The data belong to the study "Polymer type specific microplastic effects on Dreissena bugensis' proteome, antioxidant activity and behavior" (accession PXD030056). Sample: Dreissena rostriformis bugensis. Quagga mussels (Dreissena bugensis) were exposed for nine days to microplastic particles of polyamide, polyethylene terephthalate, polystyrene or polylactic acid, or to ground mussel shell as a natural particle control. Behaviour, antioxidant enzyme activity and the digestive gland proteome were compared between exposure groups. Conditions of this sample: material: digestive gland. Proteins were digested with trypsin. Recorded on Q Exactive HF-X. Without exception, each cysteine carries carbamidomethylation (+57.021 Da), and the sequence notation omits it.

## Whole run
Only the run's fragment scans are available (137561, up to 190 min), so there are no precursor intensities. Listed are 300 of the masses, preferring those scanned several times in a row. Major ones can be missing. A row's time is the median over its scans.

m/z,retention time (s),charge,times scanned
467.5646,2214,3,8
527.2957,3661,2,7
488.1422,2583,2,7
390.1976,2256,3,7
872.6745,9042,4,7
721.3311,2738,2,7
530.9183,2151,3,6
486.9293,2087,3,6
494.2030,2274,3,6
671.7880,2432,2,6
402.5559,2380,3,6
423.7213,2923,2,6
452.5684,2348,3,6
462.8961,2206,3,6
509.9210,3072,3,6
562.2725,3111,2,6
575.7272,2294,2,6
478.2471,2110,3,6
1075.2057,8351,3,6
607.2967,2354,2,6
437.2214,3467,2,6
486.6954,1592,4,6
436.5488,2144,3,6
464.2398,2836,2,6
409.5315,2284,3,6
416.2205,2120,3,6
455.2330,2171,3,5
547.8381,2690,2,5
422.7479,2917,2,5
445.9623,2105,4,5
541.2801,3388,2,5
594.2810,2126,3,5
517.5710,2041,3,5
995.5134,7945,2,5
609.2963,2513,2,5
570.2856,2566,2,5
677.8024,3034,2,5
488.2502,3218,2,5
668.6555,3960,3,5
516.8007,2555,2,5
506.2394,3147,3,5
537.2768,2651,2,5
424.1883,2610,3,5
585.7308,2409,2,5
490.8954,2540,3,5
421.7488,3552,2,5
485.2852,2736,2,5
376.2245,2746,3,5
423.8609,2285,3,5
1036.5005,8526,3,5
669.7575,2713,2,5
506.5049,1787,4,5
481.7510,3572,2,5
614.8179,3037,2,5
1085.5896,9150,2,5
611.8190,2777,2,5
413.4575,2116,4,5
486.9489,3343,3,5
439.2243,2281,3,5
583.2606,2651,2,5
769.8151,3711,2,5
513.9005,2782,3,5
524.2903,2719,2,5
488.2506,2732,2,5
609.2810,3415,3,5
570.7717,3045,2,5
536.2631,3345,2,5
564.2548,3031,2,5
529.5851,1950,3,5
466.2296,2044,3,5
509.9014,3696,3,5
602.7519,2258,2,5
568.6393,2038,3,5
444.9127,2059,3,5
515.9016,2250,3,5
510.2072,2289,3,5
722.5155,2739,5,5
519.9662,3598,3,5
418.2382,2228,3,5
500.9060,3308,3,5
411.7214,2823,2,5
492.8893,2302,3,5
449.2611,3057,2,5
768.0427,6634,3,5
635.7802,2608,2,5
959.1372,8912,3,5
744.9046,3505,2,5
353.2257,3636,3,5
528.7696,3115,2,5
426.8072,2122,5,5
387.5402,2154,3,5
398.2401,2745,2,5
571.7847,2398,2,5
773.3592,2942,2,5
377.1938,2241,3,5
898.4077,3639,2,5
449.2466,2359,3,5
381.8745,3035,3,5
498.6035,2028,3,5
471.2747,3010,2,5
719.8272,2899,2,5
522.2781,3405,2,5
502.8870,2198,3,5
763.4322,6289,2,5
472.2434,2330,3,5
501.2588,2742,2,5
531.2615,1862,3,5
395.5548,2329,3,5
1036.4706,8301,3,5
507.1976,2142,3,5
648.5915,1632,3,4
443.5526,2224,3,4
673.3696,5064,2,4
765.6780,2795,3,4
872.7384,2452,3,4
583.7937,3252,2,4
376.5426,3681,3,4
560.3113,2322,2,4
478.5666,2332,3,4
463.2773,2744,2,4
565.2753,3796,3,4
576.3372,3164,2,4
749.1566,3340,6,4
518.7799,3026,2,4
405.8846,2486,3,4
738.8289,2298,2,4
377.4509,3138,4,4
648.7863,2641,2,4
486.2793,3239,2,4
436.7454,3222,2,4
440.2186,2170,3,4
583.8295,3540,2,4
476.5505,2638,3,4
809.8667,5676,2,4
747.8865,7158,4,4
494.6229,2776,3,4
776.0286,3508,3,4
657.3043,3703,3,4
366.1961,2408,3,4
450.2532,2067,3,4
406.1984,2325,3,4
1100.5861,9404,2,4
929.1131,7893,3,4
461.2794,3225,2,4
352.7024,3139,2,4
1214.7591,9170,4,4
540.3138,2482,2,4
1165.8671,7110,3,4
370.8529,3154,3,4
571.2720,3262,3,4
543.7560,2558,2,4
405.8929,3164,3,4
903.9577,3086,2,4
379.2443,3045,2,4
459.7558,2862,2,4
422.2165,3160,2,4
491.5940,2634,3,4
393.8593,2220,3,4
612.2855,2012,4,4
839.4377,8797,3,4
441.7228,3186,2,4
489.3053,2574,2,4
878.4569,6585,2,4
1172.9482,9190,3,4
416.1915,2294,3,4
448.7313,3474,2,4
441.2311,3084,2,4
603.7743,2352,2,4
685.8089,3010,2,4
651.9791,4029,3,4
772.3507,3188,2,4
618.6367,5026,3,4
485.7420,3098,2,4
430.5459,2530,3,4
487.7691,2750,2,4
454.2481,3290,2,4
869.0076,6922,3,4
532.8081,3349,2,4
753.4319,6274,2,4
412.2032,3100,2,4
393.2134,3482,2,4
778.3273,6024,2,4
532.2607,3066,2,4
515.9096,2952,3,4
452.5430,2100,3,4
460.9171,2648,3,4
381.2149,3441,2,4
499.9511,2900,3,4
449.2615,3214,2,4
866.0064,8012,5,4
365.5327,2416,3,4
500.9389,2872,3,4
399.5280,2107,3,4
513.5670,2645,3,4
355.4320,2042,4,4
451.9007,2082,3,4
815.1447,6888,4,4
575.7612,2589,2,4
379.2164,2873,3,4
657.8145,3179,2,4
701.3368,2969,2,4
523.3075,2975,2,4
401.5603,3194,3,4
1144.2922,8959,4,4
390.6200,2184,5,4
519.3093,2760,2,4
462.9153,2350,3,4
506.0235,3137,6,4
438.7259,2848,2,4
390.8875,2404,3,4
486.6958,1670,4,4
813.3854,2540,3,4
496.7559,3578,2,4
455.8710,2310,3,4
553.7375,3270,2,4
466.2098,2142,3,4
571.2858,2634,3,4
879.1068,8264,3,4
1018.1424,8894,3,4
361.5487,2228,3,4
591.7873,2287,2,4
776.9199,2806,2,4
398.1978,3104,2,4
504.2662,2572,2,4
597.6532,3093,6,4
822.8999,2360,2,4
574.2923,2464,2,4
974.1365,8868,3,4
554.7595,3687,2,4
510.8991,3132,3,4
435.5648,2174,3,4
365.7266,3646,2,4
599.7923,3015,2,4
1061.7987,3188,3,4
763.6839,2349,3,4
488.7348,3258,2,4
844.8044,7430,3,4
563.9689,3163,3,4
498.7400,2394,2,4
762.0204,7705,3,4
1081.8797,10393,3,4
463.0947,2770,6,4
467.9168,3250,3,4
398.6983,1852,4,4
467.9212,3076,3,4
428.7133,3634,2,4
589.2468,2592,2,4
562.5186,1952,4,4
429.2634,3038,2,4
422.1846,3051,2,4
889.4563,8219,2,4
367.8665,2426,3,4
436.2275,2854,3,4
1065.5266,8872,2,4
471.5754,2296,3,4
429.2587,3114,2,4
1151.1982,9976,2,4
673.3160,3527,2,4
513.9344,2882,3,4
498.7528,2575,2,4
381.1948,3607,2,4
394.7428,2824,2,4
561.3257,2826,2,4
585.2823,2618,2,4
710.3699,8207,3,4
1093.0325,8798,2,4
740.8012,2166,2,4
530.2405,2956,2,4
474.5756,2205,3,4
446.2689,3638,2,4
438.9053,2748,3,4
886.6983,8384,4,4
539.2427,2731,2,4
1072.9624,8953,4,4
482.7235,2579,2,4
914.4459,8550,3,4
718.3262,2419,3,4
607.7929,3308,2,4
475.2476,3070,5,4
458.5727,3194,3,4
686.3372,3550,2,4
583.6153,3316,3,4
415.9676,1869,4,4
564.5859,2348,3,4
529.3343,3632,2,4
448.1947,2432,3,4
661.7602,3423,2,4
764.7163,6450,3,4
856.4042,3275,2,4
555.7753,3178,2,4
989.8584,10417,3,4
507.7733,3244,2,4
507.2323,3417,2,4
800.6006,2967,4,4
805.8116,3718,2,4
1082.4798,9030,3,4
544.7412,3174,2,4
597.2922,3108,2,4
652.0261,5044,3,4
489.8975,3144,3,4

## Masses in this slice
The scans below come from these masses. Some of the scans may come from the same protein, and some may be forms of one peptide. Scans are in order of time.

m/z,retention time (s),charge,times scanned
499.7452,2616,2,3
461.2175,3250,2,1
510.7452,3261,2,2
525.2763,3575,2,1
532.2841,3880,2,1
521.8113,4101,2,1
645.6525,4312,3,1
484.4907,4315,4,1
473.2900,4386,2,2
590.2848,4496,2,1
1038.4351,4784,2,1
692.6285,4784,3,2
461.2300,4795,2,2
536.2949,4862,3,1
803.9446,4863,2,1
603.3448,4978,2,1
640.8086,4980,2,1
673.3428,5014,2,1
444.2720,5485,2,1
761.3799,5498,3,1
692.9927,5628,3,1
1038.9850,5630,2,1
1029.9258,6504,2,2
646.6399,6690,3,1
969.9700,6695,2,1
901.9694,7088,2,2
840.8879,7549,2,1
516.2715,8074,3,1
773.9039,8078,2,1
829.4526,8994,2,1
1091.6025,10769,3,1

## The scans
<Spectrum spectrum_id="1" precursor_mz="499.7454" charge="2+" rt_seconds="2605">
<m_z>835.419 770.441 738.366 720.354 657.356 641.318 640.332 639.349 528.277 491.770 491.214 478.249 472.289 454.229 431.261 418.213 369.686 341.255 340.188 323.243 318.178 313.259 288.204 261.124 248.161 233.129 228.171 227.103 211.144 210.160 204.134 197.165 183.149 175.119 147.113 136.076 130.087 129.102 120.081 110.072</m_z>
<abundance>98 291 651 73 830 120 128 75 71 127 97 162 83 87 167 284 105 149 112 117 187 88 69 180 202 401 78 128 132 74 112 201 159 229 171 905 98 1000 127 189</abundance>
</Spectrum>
Candidates, best first:
#1 YPPYTETK | very high
Protein: Aldehyde dehydrogenase (DPMN_011978, A0A9D4S0V5, Dreissena polymorpha)
Annotated peaks:
mz,ion
147.113,y1
248.161,y2
478.249,y4
641.318,y5
738.366,y6
369.686,y6(2+)
835.419,y7
418.213,y7(2+)
261.124,b2
129.102,y1-H2O
130.087,y1-NH3
720.354,y6-H2O
233.129,a2
491.214,PYTE internal
136.076,immonium Y

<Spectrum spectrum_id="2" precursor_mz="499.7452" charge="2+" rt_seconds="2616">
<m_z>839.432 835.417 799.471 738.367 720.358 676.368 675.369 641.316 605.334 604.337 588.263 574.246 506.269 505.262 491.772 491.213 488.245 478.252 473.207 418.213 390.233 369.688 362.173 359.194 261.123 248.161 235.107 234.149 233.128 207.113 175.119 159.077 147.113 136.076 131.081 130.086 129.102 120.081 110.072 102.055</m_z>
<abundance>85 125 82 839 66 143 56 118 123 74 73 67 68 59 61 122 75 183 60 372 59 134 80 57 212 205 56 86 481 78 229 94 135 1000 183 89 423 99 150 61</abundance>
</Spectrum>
The same precursor as scan 1 and at about the same time. The peaks in common include that scan's y1, y2, y4, y5, y6, y6(2+), y7 and y7(2+).
Candidates, best first:
#1 YPPYTETK | very high
Protein: Aldehyde dehydrogenase (DPMN_011978, A0A9D4S0V5, Dreissena polymorpha)
Annotated peaks:
mz,ion
147.113,y1
248.161,y2
478.252,y4
641.316,y5
738.367,y6
369.688,y6(2+)
835.417,y7
418.213,y7(2+)
261.123,b2
129.102,y1-H2O
130.086,y1-NH3
359.194,y3-H2O
720.358,y6-H2O
233.128,a2
362.173,PYT internal
491.213,PYTE internal
588.263,PPYTE internal
102.055,immonium E
136.076,immonium Y

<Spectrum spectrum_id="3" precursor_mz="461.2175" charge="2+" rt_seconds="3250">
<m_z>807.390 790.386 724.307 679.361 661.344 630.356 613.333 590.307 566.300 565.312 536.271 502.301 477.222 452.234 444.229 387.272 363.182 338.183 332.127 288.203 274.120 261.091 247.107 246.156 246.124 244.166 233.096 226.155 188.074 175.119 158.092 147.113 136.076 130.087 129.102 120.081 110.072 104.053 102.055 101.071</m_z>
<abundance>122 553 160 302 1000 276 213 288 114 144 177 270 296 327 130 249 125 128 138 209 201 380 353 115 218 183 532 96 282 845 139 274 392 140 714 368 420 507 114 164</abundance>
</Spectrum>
Candidates, best first:
#1 MEALNGMR | very high
Protein: Aldehyde dehydrogenase (DPMN_011978, A0A9D4S0V5, Dreissena polymorpha)
Annotated peaks:
mz,ion
175.119,y1
363.182,y3
477.222,y4
590.307,y5
661.344,y6
790.386,y7
261.091,b2
332.127,b3
158.092,y1-NH3
233.096,a2
102.055,immonium E
104.053,immonium M

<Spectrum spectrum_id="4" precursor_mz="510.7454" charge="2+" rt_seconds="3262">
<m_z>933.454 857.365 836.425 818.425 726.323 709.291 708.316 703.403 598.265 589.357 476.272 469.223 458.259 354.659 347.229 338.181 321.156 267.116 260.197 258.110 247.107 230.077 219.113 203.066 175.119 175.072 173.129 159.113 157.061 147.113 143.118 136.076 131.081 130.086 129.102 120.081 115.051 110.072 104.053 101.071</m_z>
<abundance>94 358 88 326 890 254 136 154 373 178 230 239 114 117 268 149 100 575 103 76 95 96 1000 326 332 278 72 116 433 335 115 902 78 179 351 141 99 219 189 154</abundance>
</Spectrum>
Candidates, best first:
#1 SDDNLESLK | very high
Protein: UMP-CMP kinase (DPMN_073872, A0A9D4BMS1, Dreissena polymorpha)
Annotated peaks:
mz,ion
147.113,y1
260.197,y2
347.229,y3
476.272,y4
589.357,y5
703.403,y6
818.425,y7
933.454,y8
203.066,b2
129.102,y1-H2O
130.086,y1-NH3
458.259,y4-H2O
175.072,a2

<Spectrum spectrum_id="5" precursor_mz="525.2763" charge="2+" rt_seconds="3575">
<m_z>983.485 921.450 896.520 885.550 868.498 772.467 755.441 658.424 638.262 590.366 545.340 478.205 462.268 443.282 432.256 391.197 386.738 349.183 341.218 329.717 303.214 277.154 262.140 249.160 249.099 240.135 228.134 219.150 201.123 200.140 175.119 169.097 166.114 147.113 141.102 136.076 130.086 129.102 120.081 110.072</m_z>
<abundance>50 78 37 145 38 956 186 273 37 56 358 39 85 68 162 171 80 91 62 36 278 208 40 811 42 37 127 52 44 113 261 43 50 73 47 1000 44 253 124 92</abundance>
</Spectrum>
Candidates, best first:
#1 KGLINMMDK | high
Protein: Aldehyde dehydrogenase (DPMN_011978, A0A9D4S0V5, Dreissena polymorpha)
Annotated peaks:
mz,ion
147.113,y1
262.140,y2
638.262,y5
921.450,y8
129.102,y1-H2O
130.086,y1-NH3
169.097,b2-NH3

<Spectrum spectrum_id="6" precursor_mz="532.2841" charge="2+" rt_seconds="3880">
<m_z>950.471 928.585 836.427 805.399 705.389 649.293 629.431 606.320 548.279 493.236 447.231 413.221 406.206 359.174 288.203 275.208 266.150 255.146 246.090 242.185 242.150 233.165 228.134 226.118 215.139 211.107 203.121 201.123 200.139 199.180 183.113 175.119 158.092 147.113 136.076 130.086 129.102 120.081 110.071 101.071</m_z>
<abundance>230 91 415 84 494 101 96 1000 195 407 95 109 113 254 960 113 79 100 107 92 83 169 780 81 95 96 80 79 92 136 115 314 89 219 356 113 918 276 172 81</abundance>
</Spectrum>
Candidates, best first:
#1 INMVLSSSGR | very high
Protein: Ragulator complex protein LAMTOR1 (DPMN_114457, A0A9D4KK56, Dreissena polymorpha)
Annotated peaks:
mz,ion
175.119,y1
406.206,y4
493.236,y5
606.320,y6
705.389,y7
836.427,y8
950.471,y9
228.134,b2
359.174,b3
158.092,y1-NH3
211.107,b2-NH3
200.139,a2
183.113,LS-H2O internal
201.123,LS internal
246.090,NM internal

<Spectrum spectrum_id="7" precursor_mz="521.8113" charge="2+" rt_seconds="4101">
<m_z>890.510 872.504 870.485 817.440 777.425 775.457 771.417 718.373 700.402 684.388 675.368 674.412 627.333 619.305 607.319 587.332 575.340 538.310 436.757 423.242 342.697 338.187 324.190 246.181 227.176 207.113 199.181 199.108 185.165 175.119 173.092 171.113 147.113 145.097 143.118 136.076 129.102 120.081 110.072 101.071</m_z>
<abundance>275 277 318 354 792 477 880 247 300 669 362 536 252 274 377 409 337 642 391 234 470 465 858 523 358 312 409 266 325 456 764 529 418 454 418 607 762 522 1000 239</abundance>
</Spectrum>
Candidates, best first:
#1 VAPTVLTDVK | very high
Protein: Aldehyde dehydrogenase (DPMN_011978, A0A9D4S0V5, Dreissena polymorpha)
Annotated peaks:
mz,ion
147.113,y1
246.181,y2
575.340,y5
674.412,y6
775.457,y7
872.504,y8
436.757,y8(2+)
171.113,b2
129.102,y1-H2O
143.118,a2
627.333,PTVLTD internal

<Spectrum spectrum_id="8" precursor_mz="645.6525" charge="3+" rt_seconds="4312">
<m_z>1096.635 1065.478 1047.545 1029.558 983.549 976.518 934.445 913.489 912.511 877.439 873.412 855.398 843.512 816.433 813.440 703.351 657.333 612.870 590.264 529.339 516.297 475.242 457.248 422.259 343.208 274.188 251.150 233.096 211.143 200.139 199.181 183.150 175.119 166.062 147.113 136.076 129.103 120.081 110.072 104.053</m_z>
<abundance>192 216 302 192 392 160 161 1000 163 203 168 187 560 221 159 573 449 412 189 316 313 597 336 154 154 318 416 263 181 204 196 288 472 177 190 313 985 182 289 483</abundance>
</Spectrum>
Candidates, best first:
#1 IHTYTSSTMPIIDHYR | high
Protein: UMP-CMP kinase (DPMN_073872, A0A9D4BMS1, Dreissena polymorpha)
Annotated peaks:
mz,ion
175.119,y1
475.242,y3
590.264,y4
816.433,y6
913.489,y7
457.248,y7(2+)
251.150,b2
703.351,b6
873.412,b8-H2O
104.053,immonium M
110.072,immonium H
136.076,immonium Y

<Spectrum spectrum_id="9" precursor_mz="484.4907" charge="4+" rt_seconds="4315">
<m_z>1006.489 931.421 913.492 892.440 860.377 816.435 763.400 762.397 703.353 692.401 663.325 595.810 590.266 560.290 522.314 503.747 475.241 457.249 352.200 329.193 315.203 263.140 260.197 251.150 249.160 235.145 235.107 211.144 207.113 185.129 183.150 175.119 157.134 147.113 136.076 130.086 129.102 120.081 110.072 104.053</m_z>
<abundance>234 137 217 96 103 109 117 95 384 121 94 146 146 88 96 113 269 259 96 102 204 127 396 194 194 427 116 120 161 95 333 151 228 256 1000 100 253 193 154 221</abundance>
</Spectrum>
The same neutral mass as scan 8, in a different charge state and at about the same time. The peaks in common include scan 8's b2, y1, y3, y4, y6, y7 and y7(2+).
Candidates, best first:
#1 IHTYTSSTMPIIDHYR | very high
Protein: UMP-CMP kinase (DPMN_073872, A0A9D4BMS1, Dreissena polymorpha)
Annotated peaks:
mz,ion
175.119,y1
475.241,y3
590.266,y4
816.435,y6
913.492,y7
457.249,y7(2+)
251.150,b2
352.200,b3
183.150,PI-CO internal
211.144,PI internal
104.053,immonium M
110.072,immonium H
136.076,immonium Y

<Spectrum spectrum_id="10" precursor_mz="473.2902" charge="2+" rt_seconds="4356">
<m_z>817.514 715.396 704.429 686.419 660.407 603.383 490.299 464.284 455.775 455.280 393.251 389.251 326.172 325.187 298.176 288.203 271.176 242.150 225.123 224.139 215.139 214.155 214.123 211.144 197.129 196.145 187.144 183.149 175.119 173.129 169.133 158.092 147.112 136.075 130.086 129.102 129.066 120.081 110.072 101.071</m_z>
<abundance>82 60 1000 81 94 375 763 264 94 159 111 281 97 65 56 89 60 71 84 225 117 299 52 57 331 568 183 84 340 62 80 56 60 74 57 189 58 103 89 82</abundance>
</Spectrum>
Candidates, best first:
#1 QLTLTTIR | very high
Protein: Carboxypeptidase (DPMN_175948, A0A9D4E979, Dreissena polymorpha)
Annotated peaks:
mz,ion
175.119,y1
288.203,y2
389.251,y3
490.299,y4
603.383,y5
704.429,y6
817.514,y7
242.150,b2
158.092,y1-NH3
271.176,y2-NH3
686.419,y6-H2O
224.139,b2-H2O
225.123,b2-NH3
325.187,b3-H2O
326.172,b3-NH3
101.071,a1
214.155,a2
464.284,prec-H2O(2+)
187.144,LT-CO internal
197.129,LT-H2O internal
215.139,LT internal

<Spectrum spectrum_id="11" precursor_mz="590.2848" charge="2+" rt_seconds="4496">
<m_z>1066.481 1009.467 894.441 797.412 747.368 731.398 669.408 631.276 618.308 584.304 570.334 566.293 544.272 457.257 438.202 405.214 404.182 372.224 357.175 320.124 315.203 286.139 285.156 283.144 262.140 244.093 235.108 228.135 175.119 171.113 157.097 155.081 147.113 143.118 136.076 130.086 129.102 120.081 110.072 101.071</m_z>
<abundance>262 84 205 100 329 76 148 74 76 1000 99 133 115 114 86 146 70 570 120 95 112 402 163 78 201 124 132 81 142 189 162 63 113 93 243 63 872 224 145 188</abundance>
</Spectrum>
Candidates, best first:
#1 LGDFYPDGPAK | very high
Protein: Aldehyde dehydrogenase (DPMN_011978, A0A9D4S0V5, Dreissena polymorpha)
Annotated peaks:
mz,ion
147.113,y1
315.203,y3
372.224,y4
584.304,y6
747.368,y7
894.441,y8
1009.467,y9
1066.481,y10
171.113,b2
286.139,b3
129.102,y1-H2O
130.086,y1-NH3
566.293,y6-H2O
143.118,a2
155.081,GP internal
320.124,GDF internal
438.202,PDGPA internal
120.081,immonium F
136.076,immonium Y

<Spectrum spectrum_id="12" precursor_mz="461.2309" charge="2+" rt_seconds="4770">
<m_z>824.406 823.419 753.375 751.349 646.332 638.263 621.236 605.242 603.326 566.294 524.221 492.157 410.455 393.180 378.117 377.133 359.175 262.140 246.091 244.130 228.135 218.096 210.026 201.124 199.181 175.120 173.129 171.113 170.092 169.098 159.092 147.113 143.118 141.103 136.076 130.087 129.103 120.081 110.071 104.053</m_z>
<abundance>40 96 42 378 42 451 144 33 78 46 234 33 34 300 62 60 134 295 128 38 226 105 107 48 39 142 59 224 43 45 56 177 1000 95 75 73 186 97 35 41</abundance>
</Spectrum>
Against scan 5, the neutral mass is about 128.09 Da lighter. Recurring here: scan 5's y1, y2 and y5.
Candidates, best first:
#1 GLINMMDK | very high
Protein: Aldehyde dehydrogenase (DPMN_011978, A0A9D4S0V5, Dreissena polymorpha)
Annotated peaks:
mz,ion
147.113,y1
262.140,y2
393.180,y3
524.221,y4
638.263,y5
751.349,y6
171.113,b2
129.103,y1-H2O
130.087,y1-NH3
244.130,y2-H2O
621.236,y5-NH3
143.118,a2
218.096,NM-CO internal
228.135,IN internal
246.091,NM internal
359.175,INM internal
377.133,NMM internal
378.117,MMD internal
492.157,NMMD internal
104.053,immonium M

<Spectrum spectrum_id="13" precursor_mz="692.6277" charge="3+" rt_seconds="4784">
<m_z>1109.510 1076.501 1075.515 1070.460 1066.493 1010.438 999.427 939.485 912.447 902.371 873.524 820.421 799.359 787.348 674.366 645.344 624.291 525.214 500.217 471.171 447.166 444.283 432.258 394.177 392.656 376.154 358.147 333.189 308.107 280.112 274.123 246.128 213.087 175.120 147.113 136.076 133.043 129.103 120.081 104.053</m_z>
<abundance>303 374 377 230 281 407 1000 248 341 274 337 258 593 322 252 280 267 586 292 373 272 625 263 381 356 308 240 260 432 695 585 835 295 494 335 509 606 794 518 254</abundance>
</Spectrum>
Candidates, best first:
#1 CTNAGQTCIAPDYVMCSK | very high
Protein: Aldehyde dehydrogenase (DPMN_011978, A0A9D4S0V5, Dreissena polymorpha)
Annotated peaks:
mz,ion
147.113,y1
394.177,y3
525.214,y4
624.291,y5
787.348,y6
902.371,y7
999.427,y8
500.217,y8(2+)
1070.460,y9
447.166,b4
129.103,y1-H2O
133.043,a1
104.053,immonium M
136.076,immonium Y

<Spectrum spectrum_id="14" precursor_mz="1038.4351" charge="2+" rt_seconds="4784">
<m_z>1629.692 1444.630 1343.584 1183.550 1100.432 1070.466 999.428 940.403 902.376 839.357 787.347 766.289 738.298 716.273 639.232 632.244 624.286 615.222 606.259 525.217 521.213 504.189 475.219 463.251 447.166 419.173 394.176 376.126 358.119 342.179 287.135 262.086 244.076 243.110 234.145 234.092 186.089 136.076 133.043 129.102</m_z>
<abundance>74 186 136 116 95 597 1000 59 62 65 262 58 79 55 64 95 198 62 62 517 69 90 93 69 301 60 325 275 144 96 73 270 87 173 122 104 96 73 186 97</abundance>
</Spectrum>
Same neutral mass as scan 13, at another charge and at about the same time. Recurring here: that scan's b4, y3, y4, y5, y6, y7, y8 and y9.
Candidates, best first:
#1 CTNAGQTCIAPDYVMCSK | very high
Protein: Aldehyde dehydrogenase (DPMN_011978, A0A9D4S0V5, Dreissena polymorpha)
Annotated peaks:
mz,ion
234.145,y2
394.176,y3
525.217,y4
624.286,y5
787.347,y6
902.376,y7
999.428,y8
1070.466,y9
1183.550,y10
1343.584,y11
1444.630,y12
262.086,b2
376.126,b3
447.166,b4
504.189,b5
632.244,b6
129.102,y1-H2O
244.076,b2-H2O
358.119,b3-H2O
615.222,b6-NH3
716.273,b7-NH3
133.043,a1
234.092,a2
419.173,a4
186.089,NA internal
243.110,NAG internal
287.135,TNA internal
475.219,PDYV internal
606.259,PDYVM internal
766.289,PDYVMC internal
136.076,immonium Y

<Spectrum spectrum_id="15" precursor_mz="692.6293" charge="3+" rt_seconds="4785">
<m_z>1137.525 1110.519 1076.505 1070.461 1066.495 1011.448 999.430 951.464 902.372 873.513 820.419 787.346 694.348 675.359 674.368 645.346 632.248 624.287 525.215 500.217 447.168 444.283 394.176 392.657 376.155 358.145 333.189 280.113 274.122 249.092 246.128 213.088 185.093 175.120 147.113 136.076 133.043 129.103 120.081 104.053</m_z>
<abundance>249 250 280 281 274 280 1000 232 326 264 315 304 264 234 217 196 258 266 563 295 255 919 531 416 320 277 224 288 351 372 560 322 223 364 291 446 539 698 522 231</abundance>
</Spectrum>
Same precursor as scan 13 and at about the same time. Shared peaks include scan 13's y3, y4, y5, y6, y7, y8, y8(2+) and y9.
Candidates, best first:
#1 CTNAGQTCIAPDYVMCSK | very high
Protein: Aldehyde dehydrogenase (DPMN_011978, A0A9D4S0V5, Dreissena polymorpha)
Annotated peaks:
mz,ion
147.113,y1
394.176,y3
525.215,y4
624.287,y5
787.346,y6
902.372,y7
999.430,y8
500.217,y8(2+)
1070.461,y9
447.168,b4
632.248,b6
129.103,y1-H2O
133.043,a1
104.053,immonium M
136.076,immonium Y

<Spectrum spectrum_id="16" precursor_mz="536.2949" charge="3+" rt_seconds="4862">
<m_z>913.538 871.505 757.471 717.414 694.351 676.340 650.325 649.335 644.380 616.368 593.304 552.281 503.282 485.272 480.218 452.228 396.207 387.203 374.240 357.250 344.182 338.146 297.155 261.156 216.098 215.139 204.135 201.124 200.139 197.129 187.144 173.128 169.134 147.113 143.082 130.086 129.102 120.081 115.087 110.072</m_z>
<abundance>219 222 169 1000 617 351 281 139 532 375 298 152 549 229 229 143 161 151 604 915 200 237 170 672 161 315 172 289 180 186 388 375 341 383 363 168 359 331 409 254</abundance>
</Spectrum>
Candidates, best first:
#1 AAAEHLTPVTLELGGK | high
Protein: Aldehyde dehydrogenase (DPMN_011978, A0A9D4S0V5, Dreissena polymorpha)
Annotated peaks:
mz,ion
147.113,y1
204.135,y2
261.156,y3
374.240,y4
503.282,y5
616.368,y6
717.414,y7
913.538,y9
143.082,b2
480.218,b5
593.304,b6
297.155,b6(2+)
694.351,b7
396.207,b8(2+)
129.102,y1-H2O
130.086,y1-NH3
485.272,y5-H2O
676.340,b7-H2O
387.203,b8-H2O(2+)
115.087,a2
452.228,a5
169.134,PV-CO internal
173.128,VT-CO internal
187.144,LT-CO internal
197.129,PV internal
201.124,VT internal
215.139,LT internal
338.146,AEH internal
344.182,TLE internal
110.072,immonium H

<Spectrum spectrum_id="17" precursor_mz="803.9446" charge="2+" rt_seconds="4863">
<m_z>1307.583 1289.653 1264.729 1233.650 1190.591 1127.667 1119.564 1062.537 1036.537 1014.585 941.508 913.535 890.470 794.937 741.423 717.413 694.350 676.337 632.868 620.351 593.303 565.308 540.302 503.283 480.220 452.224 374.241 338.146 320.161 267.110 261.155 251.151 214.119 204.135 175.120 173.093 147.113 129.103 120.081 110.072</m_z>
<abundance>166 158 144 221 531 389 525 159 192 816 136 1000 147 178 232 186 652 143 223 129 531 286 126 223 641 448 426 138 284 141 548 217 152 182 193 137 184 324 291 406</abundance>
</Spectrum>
The same neutral mass as scan 16, at another charge and at about the same time. The peaks in common include that scan's b7, y1, y2, y3, y4, y5, y7 and y9.
Candidates, best first:
#1 AAAEHLTPVTLELGGK | very high
Protein: Aldehyde dehydrogenase (DPMN_011978, A0A9D4S0V5, Dreissena polymorpha)
Annotated peaks:
mz,ion
147.113,y1
204.135,y2
261.155,y3
374.241,y4
503.283,y5
717.413,y7
913.535,y9
1014.585,y10
1127.667,y11
1264.729,y12
632.868,y12(2+)
214.119,b3
480.220,b5
593.303,b6
694.350,b7
890.470,b9
1233.650,b12
129.103,y1-H2O
676.337,b7-H2O
452.224,a5
565.308,a6
794.937,prec-H2O(2+)
251.151,HL internal
267.110,EH internal
338.146,AEH internal
540.302,PVTLE internal
110.072,immonium H

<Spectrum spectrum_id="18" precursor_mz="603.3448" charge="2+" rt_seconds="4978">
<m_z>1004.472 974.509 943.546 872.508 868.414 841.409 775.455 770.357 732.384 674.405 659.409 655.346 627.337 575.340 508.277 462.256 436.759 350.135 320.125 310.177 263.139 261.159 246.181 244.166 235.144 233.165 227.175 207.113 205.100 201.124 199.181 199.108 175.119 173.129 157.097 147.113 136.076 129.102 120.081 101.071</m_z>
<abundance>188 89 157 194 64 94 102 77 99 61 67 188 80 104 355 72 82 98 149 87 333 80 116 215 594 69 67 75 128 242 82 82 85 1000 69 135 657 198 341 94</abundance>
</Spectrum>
Relative to scan 7, the neutral mass is about 163.07 Da heavier. The peaks in common include scan 7's y1, y2, y5, y6, y7, y8 and y8(2+).
Candidates, best first:
#1 YVAPTVLTDVK | very high
Protein: Aldehyde dehydrogenase (DPMN_011978, A0A9D4S0V5, Dreissena polymorpha)
Annotated peaks:
mz,ion
147.113,y1
246.181,y2
462.256,y4
575.340,y5
674.405,y6
775.455,y7
872.508,y8
436.759,y8(2+)
943.546,y9
263.139,b2
129.102,y1-H2O
235.144,a2
627.337,PTVLTD internal
136.076,immonium Y

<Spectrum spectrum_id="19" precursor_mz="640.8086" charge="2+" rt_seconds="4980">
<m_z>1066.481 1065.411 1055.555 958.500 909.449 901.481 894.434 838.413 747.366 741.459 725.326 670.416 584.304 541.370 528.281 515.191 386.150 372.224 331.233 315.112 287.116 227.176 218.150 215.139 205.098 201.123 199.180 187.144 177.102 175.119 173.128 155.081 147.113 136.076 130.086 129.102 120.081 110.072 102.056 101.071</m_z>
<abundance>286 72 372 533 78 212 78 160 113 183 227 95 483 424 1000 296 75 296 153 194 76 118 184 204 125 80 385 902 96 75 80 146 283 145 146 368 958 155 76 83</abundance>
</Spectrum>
Against scan 11, this peptide measures about 101.05 Da heavier. Recurring here: scan 11's y1, y4, y6, y7, y8 and y10.
Candidates, best first:
#1 TLGDFYPDGPAK | very high
Protein: Aldehyde dehydrogenase (DPMN_011978, A0A9D4S0V5, Dreissena polymorpha)
Annotated peaks:
mz,ion
147.113,y1
218.150,y2
372.224,y4
584.304,y6
747.366,y7
894.434,y8
1066.481,y10
215.139,b2
129.102,y1-H2O
130.086,y1-NH3
201.123,y2-NH3
187.144,a2
155.081,GP internal
120.081,immonium F
136.076,immonium Y
Likely co-fragmented peptide: ILPGCAEPLLAK/2 at m/z 641.36, with b2 227.176, y3 331.233, y5 541.370, y6 670.416, b8 838.413, y8 901.481, y9 958.500, y10 1055.555

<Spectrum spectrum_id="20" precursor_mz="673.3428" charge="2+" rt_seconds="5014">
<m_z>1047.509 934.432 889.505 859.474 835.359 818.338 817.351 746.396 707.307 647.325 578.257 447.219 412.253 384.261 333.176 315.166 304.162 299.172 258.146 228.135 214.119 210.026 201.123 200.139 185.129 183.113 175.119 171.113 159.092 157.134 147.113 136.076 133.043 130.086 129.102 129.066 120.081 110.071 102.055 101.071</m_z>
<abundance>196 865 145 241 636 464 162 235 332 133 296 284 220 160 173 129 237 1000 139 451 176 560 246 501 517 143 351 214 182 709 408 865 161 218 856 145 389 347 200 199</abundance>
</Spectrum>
Candidates, best first:
#1 ALNLVQEMNGEK | very high
Protein: UMP-CMP kinase (DPMN_073872, A0A9D4BMS1, Dreissena polymorpha)
Annotated peaks:
mz,ion
147.113,y1
333.176,y3
447.219,y4
578.257,y5
707.307,y6
835.359,y7
934.432,y8
1047.509,y9
185.129,b2
299.172,b3
412.253,b4
129.102,y1-H2O
130.086,y1-NH3
258.146,y2-H2O
315.166,y3-H2O
817.351,y7-H2O
818.338,y7-NH3
157.134,a2
384.261,a4
200.139,LN-CO internal
228.135,LN internal
101.071,immonium Q
102.055,immonium E

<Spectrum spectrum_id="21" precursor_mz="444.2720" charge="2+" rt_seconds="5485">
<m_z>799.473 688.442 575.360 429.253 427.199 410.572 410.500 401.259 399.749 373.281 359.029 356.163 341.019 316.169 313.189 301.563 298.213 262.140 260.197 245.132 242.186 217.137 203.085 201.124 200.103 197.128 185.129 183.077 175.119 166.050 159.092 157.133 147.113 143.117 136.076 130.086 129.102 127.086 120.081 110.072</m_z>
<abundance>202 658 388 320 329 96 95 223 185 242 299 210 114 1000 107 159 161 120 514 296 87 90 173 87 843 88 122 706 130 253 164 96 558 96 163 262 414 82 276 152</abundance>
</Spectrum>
Candidates, best first:
#1 AQLMALLK | high
Protein: Aldehyde dehydrogenase (DPMN_011978, A0A9D4S0V5, Dreissena polymorpha)
Annotated peaks:
mz,ion
147.113,y1
260.197,y2
373.281,y3
575.360,y5
688.442,y6
200.103,b2
313.189,b3
129.102,y1-H2O
130.086,y1-NH3
242.186,y2-H2O
799.473,y7-NH3
183.077,b2-NH3
427.199,b4-NH3
157.133,AL-CO internal
185.129,AL internal
203.085,MA internal
217.137,LM-CO internal
245.132,LM internal
298.213,ALL internal
316.169,LMA internal
429.253,LMAL internal

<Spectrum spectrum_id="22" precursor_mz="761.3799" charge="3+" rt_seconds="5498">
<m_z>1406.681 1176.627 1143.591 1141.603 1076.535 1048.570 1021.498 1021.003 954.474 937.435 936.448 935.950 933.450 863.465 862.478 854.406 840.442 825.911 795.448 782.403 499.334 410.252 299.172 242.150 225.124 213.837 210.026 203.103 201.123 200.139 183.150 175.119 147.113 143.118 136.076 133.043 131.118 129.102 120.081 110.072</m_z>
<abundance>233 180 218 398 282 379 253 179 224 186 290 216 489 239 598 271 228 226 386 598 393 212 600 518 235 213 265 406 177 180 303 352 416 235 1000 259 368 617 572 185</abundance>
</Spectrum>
Candidates, best first:
#1 IQGLYSDVDDQSVTFDRPVK | very high
Protein: Vacuolar protein sorting-associated protein 41 homolog (DPMN_060078, A0A9D4C4Y4, Dreissena polymorpha)
Annotated peaks:
mz,ion
147.113,y1
499.334,y4
862.478,y7
1048.570,y9
1176.627,y10
1406.681,y12
854.406,y15(2+)
935.950,y16(2+)
1021.003,y18(2+)
242.150,b2
299.172,b3
129.102,y1-H2O
1076.535,y19-NH3(2+)
225.124,b2-NH3
201.123,VT internal
120.081,immonium F
136.076,immonium Y
936.448,y16(2+) M+1
1021.498,y18(2+) M+1

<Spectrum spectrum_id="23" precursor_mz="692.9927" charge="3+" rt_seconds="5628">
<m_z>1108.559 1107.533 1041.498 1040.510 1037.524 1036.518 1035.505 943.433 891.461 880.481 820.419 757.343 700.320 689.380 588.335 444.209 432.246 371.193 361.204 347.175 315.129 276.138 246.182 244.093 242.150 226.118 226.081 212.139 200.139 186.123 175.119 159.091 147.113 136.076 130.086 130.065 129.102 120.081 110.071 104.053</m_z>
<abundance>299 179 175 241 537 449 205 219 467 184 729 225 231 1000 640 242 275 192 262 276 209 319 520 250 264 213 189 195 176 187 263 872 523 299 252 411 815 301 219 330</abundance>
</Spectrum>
Candidates, best first: unidentified

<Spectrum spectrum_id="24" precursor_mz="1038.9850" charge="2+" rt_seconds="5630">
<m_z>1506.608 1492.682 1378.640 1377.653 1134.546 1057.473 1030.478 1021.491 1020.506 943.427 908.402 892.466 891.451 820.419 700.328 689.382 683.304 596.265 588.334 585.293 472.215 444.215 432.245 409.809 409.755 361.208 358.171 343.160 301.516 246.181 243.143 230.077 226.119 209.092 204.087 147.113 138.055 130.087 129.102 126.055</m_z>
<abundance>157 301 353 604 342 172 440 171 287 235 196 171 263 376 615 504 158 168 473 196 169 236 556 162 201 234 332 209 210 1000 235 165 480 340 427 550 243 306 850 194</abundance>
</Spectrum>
Candidates, best first: not identified

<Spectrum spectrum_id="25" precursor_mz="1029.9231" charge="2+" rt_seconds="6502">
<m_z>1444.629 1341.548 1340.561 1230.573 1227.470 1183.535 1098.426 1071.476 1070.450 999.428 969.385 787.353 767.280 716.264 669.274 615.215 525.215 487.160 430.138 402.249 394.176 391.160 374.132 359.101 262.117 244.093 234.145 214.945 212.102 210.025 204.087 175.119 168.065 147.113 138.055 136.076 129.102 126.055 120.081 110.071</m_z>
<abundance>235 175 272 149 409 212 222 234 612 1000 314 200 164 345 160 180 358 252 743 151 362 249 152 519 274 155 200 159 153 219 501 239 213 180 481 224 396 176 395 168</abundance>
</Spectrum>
Compared with scan 14, the neutral mass is about 17.02 Da lighter. Recurring here: scan 14's y2, y3, y4, y6, y8, y9, y10 and y12. Moved by the same mass: that scan's b3 to 359.101, b4 to 430.138, b5 to 487.160, b6 to 615.215.
Candidates, best first:
#1 CTN[-17.0265]AGQTCIAPDYVMCSK | moderate
Protein: Aldehyde dehydrogenase (DPMN_011978, A0A9D4S0V5, Dreissena polymorpha), if the peptide is right
Annotated peaks:
mz,ion
147.113,y1
234.145,y2
394.176,y3
525.215,y4
787.353,y6
999.428,y8
1070.450,y9
1183.535,y10
1444.629,y12
359.101,b3
430.138,b4
487.160,b5
615.215,b6
716.264,b7
129.102,y1-H2O
136.076,immonium Y

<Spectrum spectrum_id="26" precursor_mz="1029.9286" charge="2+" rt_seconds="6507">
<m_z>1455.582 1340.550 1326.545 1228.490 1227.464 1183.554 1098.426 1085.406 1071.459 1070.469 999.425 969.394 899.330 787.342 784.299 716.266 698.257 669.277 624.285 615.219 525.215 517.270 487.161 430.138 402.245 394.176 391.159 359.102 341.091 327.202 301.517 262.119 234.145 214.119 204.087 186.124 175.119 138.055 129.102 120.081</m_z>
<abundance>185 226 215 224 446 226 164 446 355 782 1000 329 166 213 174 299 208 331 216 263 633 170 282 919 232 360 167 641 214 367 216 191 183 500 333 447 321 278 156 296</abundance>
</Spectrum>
Compared with scan 14, the neutral mass is about 17.01 Da lighter. Recurring here: scan 14's y2, y3, y4, y5, y6, y8, y9 and y10. Moved by the same mass: scan 14's b6 to 615.219.
Candidates, best first:
#1 CTN[-17.0265]AGQTCIAPDYVMCSK | moderate
Protein: Aldehyde dehydrogenase (DPMN_011978, A0A9D4S0V5, Dreissena polymorpha), if the peptide is right
Annotated peaks:
mz,ion
234.145,y2
394.176,y3
525.215,y4
624.285,y5
787.342,y6
999.425,y8
1070.469,y9
1183.554,y10
359.102,b3
430.138,b4
487.161,b5
615.219,b6
716.266,b7
129.102,y1-H2O
1326.545,y11-NH3
341.091,b3-H2O
698.257,b7-H2O

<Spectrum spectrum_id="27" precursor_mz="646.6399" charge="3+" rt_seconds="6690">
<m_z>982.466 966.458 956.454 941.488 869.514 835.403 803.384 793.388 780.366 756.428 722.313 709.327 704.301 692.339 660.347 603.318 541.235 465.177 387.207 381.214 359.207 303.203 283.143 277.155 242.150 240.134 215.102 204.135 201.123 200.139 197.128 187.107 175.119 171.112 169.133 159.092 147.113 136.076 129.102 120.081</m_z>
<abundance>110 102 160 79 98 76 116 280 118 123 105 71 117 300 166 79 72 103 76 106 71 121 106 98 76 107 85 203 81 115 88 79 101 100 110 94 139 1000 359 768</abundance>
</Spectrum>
Candidates, best first:
#1 EKWDYIFYTGNSMVGK | very high
Protein: Aldehyde dehydrogenase (DPMN_011978, A0A9D4S0V5, Dreissena polymorpha)
Annotated peaks:
mz,ion
147.113,y1
204.135,y2
303.203,y3
692.339,y7
793.388,y8
956.454,y9
722.313,b5
835.403,b6
982.466,b7
709.327,b11(2+)
129.102,y1-H2O
187.107,y2-NH3
240.134,b2-H2O
541.235,b4-H2O
704.301,b5-H2O
277.155,YI internal
465.177,WDY internal
120.081,immonium F
136.076,immonium Y
159.092,immonium W

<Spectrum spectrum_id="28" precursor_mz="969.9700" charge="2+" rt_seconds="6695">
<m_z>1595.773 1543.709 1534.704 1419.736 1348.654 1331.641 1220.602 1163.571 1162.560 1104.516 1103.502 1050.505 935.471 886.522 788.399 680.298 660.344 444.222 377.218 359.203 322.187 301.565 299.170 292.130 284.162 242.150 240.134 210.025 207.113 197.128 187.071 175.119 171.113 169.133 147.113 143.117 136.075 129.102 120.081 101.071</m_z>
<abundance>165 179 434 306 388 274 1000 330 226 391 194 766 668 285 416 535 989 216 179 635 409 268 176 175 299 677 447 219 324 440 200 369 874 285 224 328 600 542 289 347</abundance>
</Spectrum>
Candidates, best first:
#1 EKWDYIFYTGNSMVGK selected as M+1 | very low
Protein: Aldehyde dehydrogenase (DPMN_011978, A0A9D4S0V5, Dreissena polymorpha), if the peptide is right
Annotated peaks:
mz,ion
147.113,y1
1103.502,y10
444.222,b3
129.102,y1-H2O
240.134,b2-H2O
120.081,immonium F
136.075,immonium Y

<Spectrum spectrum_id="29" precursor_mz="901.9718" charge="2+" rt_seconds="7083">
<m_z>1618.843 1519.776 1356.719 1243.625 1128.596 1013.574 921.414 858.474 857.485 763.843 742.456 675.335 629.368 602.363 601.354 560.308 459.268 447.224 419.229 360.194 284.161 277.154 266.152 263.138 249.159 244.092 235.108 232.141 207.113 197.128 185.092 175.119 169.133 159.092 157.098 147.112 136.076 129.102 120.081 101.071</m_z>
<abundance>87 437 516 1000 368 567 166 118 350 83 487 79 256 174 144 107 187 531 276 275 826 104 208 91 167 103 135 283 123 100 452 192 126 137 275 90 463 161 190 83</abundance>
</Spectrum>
Candidates, best first:
#1 SPVYVDEGVDLGIVANR | moderate
#2 SPVYVEDGVDLGIVANR | very low
These differ by one swap of neighbours.
Protein: a variant or close relative of Aldehyde dehydrogenase (DPMN_011978, A0A9D4S0V5, Dreissena polymorpha), if the peptide is right
Annotated peaks, taking the likeliest candidate:
mz,ion
175.119,y1
459.268,y4
629.368,y6
742.456,y7
857.485,y8
1013.574,y10
1356.719,y13
1519.776,y14
1618.843,y15
185.092,b2
284.161,b3
447.224,b4
266.152,b3-H2O
157.098,a2
419.229,a4
169.133,PV-CO internal
197.128,PV internal
263.138,VY internal
360.194,PVY internal
136.076,immonium Y

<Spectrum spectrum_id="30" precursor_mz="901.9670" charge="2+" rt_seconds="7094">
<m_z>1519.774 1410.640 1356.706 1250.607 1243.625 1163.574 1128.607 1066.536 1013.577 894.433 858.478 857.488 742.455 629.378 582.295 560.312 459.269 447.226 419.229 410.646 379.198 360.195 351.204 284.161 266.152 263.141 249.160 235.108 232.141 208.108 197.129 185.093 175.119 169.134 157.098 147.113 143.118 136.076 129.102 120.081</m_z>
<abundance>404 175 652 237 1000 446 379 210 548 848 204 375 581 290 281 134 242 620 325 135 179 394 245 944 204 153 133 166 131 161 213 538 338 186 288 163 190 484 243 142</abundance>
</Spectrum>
Candidates, best first:
#1 SPVYVDEGVDLGIVANR | high
Protein: a variant or close relative of Aldehyde dehydrogenase (DPMN_011978, A0A9D4S0V5, Dreissena polymorpha)
Annotated peaks:
mz,ion
175.119,y1
360.195,y3
459.269,y4
629.378,y6
742.455,y7
857.488,y8
1013.577,y10
1356.706,y13
1519.774,y14
185.093,b2
284.161,b3
447.226,b4
266.152,b3-H2O
157.098,a2
419.229,a4
169.134,PV-CO internal
197.129,PV internal
263.141,VY internal
136.076,immonium Y

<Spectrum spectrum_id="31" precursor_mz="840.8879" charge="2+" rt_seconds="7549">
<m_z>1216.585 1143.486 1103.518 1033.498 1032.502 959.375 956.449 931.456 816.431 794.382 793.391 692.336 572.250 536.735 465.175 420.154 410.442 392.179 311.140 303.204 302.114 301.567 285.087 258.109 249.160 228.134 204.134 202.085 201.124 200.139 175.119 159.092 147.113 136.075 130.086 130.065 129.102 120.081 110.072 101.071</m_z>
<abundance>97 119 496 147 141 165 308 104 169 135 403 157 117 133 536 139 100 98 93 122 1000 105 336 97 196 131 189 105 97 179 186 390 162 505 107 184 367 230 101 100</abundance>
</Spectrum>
Against scan 27, the neutral mass is about 257.14 Da lighter. Recurring here: scan 27's y1, y2, y3, y7, y8 and y9. Moved by the same mass: that scan's b5 to 465.175 (b3 here).
Candidates, best first:
#1 WDYIFYTGNSMVGK | very high
Protein: Aldehyde dehydrogenase (DPMN_011978, A0A9D4S0V5, Dreissena polymorpha)
Annotated peaks:
mz,ion
147.113,y1
204.134,y2
303.204,y3
692.336,y7
793.391,y8
956.449,y9
1103.518,y10
1216.585,y11
302.114,b2
465.175,b3
129.102,y1-H2O
130.086,y1-NH3
1143.486,b9-NH3
311.140,FY internal
392.179,DYI internal
120.081,immonium F
136.075,immonium Y
159.092,immonium W

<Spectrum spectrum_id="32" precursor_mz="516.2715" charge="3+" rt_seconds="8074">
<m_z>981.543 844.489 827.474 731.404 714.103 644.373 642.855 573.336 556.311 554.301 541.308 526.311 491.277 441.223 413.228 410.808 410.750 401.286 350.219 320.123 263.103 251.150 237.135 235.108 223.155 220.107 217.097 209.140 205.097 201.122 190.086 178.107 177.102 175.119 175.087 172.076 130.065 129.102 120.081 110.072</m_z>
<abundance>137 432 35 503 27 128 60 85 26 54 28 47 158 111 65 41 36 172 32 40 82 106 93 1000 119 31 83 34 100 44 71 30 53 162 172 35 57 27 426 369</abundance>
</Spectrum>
Candidates, best first:
#1 DFGFVHLSAGDLLR | very high
Protein: UMP-CMP kinase (DPMN_073872, A0A9D4BMS1, Dreissena polymorpha)
Annotated peaks:
mz,ion
175.119,y1
401.286,y3
573.336,y5
644.373,y6
731.404,y7
844.489,y8
981.543,y9
491.277,y9(2+)
642.855,y12(2+)
263.103,b2
320.123,b3
556.311,y5-NH3
235.108,a2
177.102,FG-CO internal
201.122,LS internal
205.097,FG internal
209.140,VH-CO internal
223.155,HL-CO internal
237.135,VH internal
251.150,HL internal
350.219,VHL internal
441.223,GFVH internal
110.072,immonium H
120.081,immonium F

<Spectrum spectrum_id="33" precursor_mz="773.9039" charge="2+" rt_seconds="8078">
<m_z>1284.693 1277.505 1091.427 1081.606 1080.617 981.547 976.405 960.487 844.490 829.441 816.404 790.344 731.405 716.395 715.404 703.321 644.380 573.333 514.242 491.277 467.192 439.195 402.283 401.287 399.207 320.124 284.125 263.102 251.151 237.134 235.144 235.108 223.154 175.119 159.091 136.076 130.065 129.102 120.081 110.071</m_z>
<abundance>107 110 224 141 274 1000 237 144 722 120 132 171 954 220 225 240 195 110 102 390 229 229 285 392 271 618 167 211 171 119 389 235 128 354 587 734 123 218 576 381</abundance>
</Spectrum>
Same neutral mass as scan 32, at another charge and at about the same time. The peaks in common include that scan's b3, y1, y3, y5, y7, y8, y9 and y9(2+).
Candidates, best first:
#1 DFGFVHLSAGDLLR | very high
Protein: UMP-CMP kinase (DPMN_073872, A0A9D4BMS1, Dreissena polymorpha)
Annotated peaks:
mz,ion
175.119,y1
401.287,y3
573.333,y5
731.405,y7
844.490,y8
981.547,y9
491.277,y9(2+)
1080.617,y10
716.395,y13(2+)
263.102,b2
320.124,b3
467.192,b4
703.321,b6
816.404,b7
235.108,a2
439.195,a4
223.154,HL-CO internal
237.134,VH internal
251.151,HL internal
110.071,immonium H
120.081,immonium F

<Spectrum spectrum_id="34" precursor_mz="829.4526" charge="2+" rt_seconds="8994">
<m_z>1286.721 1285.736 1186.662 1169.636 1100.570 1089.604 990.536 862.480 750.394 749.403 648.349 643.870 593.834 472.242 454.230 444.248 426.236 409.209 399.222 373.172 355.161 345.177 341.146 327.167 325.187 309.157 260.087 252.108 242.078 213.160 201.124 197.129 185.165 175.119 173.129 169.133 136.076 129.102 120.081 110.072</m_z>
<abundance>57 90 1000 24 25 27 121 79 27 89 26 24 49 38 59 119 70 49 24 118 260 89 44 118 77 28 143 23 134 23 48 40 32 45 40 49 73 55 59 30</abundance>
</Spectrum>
Candidates, best first:
#1 N[+0.9840]GSIVPVQITCSLLR | very high
Protein: UMP-CMP kinase (DPMN_073872, A0A9D4BMS1, Dreissena polymorpha)
Annotated peaks:
mz,ion
175.119,y1
648.349,y5
749.403,y6
862.480,y7
990.536,y8
1089.604,y9
1186.662,y10
593.834,y10(2+)
1285.736,y11
260.087,b3
373.172,b4
472.242,b5
1169.636,y10-NH3
242.078,b3-H2O
355.161,b4-H2O
454.230,b5-H2O
345.177,a4
444.248,a5
169.133,VP-CO internal
173.129,SI-CO internal
185.165,IV-CO internal
197.129,VP internal
201.124,SI internal
213.160,IV internal
325.187,PVQ internal

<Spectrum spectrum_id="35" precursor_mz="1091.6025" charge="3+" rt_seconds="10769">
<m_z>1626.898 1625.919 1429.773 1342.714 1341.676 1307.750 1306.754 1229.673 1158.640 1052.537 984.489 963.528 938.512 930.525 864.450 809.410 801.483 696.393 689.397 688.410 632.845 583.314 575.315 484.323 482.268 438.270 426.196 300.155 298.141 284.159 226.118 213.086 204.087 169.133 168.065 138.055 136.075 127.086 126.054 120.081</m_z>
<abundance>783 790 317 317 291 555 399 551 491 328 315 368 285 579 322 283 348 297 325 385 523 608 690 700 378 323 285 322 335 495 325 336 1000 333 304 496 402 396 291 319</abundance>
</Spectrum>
Candidates, best first:
#1 STLPNGVSAPQIVLAAQPISLADIDLITNAAAK | low
Protein: Ragulator complex protein LAMTOR1 (DPMN_114457, A0A9D4KK56, Dreissena polymorpha), if the peptide is right
Annotated peaks:
mz,ion
575.315,y6
801.483,y8
1625.919,y16
1052.537,b11
284.159,b3-H2O
809.410,b9-H2O

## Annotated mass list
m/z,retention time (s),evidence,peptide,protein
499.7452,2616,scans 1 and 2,YPPYTETK,Aldehyde dehydrogenase (A0A9D4S0V5)
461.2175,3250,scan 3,MEALNGMR,Aldehyde dehydrogenase (A0A9D4S0V5)
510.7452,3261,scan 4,SDDNLESLK,UMP-CMP kinase (A0A9D4BMS1)
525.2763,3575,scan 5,KGLINMMDK,Aldehyde dehydrogenase (A0A9D4S0V5)
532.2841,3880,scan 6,INMVLSSSGR,Ragulator complex protein LAMTOR1 (A0A9D4KK56)
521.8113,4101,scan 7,VAPTVLTDVK,Aldehyde dehydrogenase (A0A9D4S0V5)
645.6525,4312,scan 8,IHTYTSSTMPIIDHYR,UMP-CMP kinase (A0A9D4BMS1)
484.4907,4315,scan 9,IHTYTSSTMPIIDHYR,UMP-CMP kinase (A0A9D4BMS1)
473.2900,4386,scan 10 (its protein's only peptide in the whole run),QLTLTTIR,Carboxypeptidase (A0A9D4E979) (rests on one peptide)
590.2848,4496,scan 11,LGDFYPDGPAK,Aldehyde dehydrogenase (A0A9D4S0V5)
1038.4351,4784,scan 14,CTNAGQTCIAPDYVMCSK,Aldehyde dehydrogenase (A0A9D4S0V5)
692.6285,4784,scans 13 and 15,CTNAGQTCIAPDYVMCSK,Aldehyde dehydrogenase (A0A9D4S0V5)
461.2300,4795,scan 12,GLINMMDK,Aldehyde dehydrogenase (A0A9D4S0V5)
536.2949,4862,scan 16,AAAEHLTPVTLELGGK,Aldehyde dehydrogenase (A0A9D4S0V5)
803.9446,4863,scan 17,AAAEHLTPVTLELGGK,Aldehyde dehydrogenase (A0A9D4S0V5)
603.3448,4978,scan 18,YVAPTVLTDVK,Aldehyde dehydrogenase (A0A9D4S0V5)
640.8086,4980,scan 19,TLGDFYPDGPAK,Aldehyde dehydrogenase (A0A9D4S0V5)
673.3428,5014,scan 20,ALNLVQEMNGEK,UMP-CMP kinase (A0A9D4BMS1)
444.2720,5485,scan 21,AQLMALLK,Aldehyde dehydrogenase (A0A9D4S0V5)
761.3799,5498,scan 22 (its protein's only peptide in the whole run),IQGLYSDVDDQSVTFDRPVK,Vacuolar protein sorting-associated protein 41 homolog (A0A9D4C4Y4) (rests on one peptide)
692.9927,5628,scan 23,no label,-
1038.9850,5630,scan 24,no label,-
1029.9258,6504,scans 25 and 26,CTN[-17.0265]AGQTCIAPDYVMCSK (uncertain),"Aldehyde dehydrogenase (A0A9D4S0V5), if the peptide is right"
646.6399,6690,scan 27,EKWDYIFYTGNSMVGK,Aldehyde dehydrogenase (A0A9D4S0V5)
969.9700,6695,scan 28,EKWDYIFYTGNSMVGK selected as M+1 (only a guess),"Aldehyde dehydrogenase (A0A9D4S0V5), if the peptide is right"
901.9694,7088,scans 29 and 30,SPVYVDEGVDLGIVANR,a variant or close relative of Aldehyde dehydrogenase (A0A9D4S0V5)
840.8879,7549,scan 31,WDYIFYTGNSMVGK,Aldehyde dehydrogenase (A0A9D4S0V5)
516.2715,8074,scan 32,DFGFVHLSAGDLLR,UMP-CMP kinase (A0A9D4BMS1)
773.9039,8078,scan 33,DFGFVHLSAGDLLR,UMP-CMP kinase (A0A9D4BMS1)
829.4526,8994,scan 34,N[+0.9840]GSIVPVQITCSLLR,UMP-CMP kinase (A0A9D4BMS1)
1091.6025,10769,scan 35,STLPNGVSAPQIVLAAQPISLADIDLITNAAAK (uncertain),"Ragulator complex protein LAMTOR1 (A0A9D4KK56), if the peptide is right"

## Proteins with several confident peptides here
- Scans 1, 2, 3, 5, 7, 11, 12, 13, 14, 15, 16, 17, 18, 19, 21, 27, 30 and 31: 14 peptides of Aldehyde dehydrogenase (DPMN_011978, A0A9D4S0V5, Dreissena polymorpha) or of its close relatives. Scans 25, 26, 28 and 29 may belong here too.
- Scans 4, 8, 9, 20, 32, 33 and 34: 5 peptides of UMP-CMP kinase (DPMN_073872, A0A9D4BMS1, Dreissena polymorpha). These scans cover residues 27-40, 60-74, 137-145 and 148-175 of its 193 residues.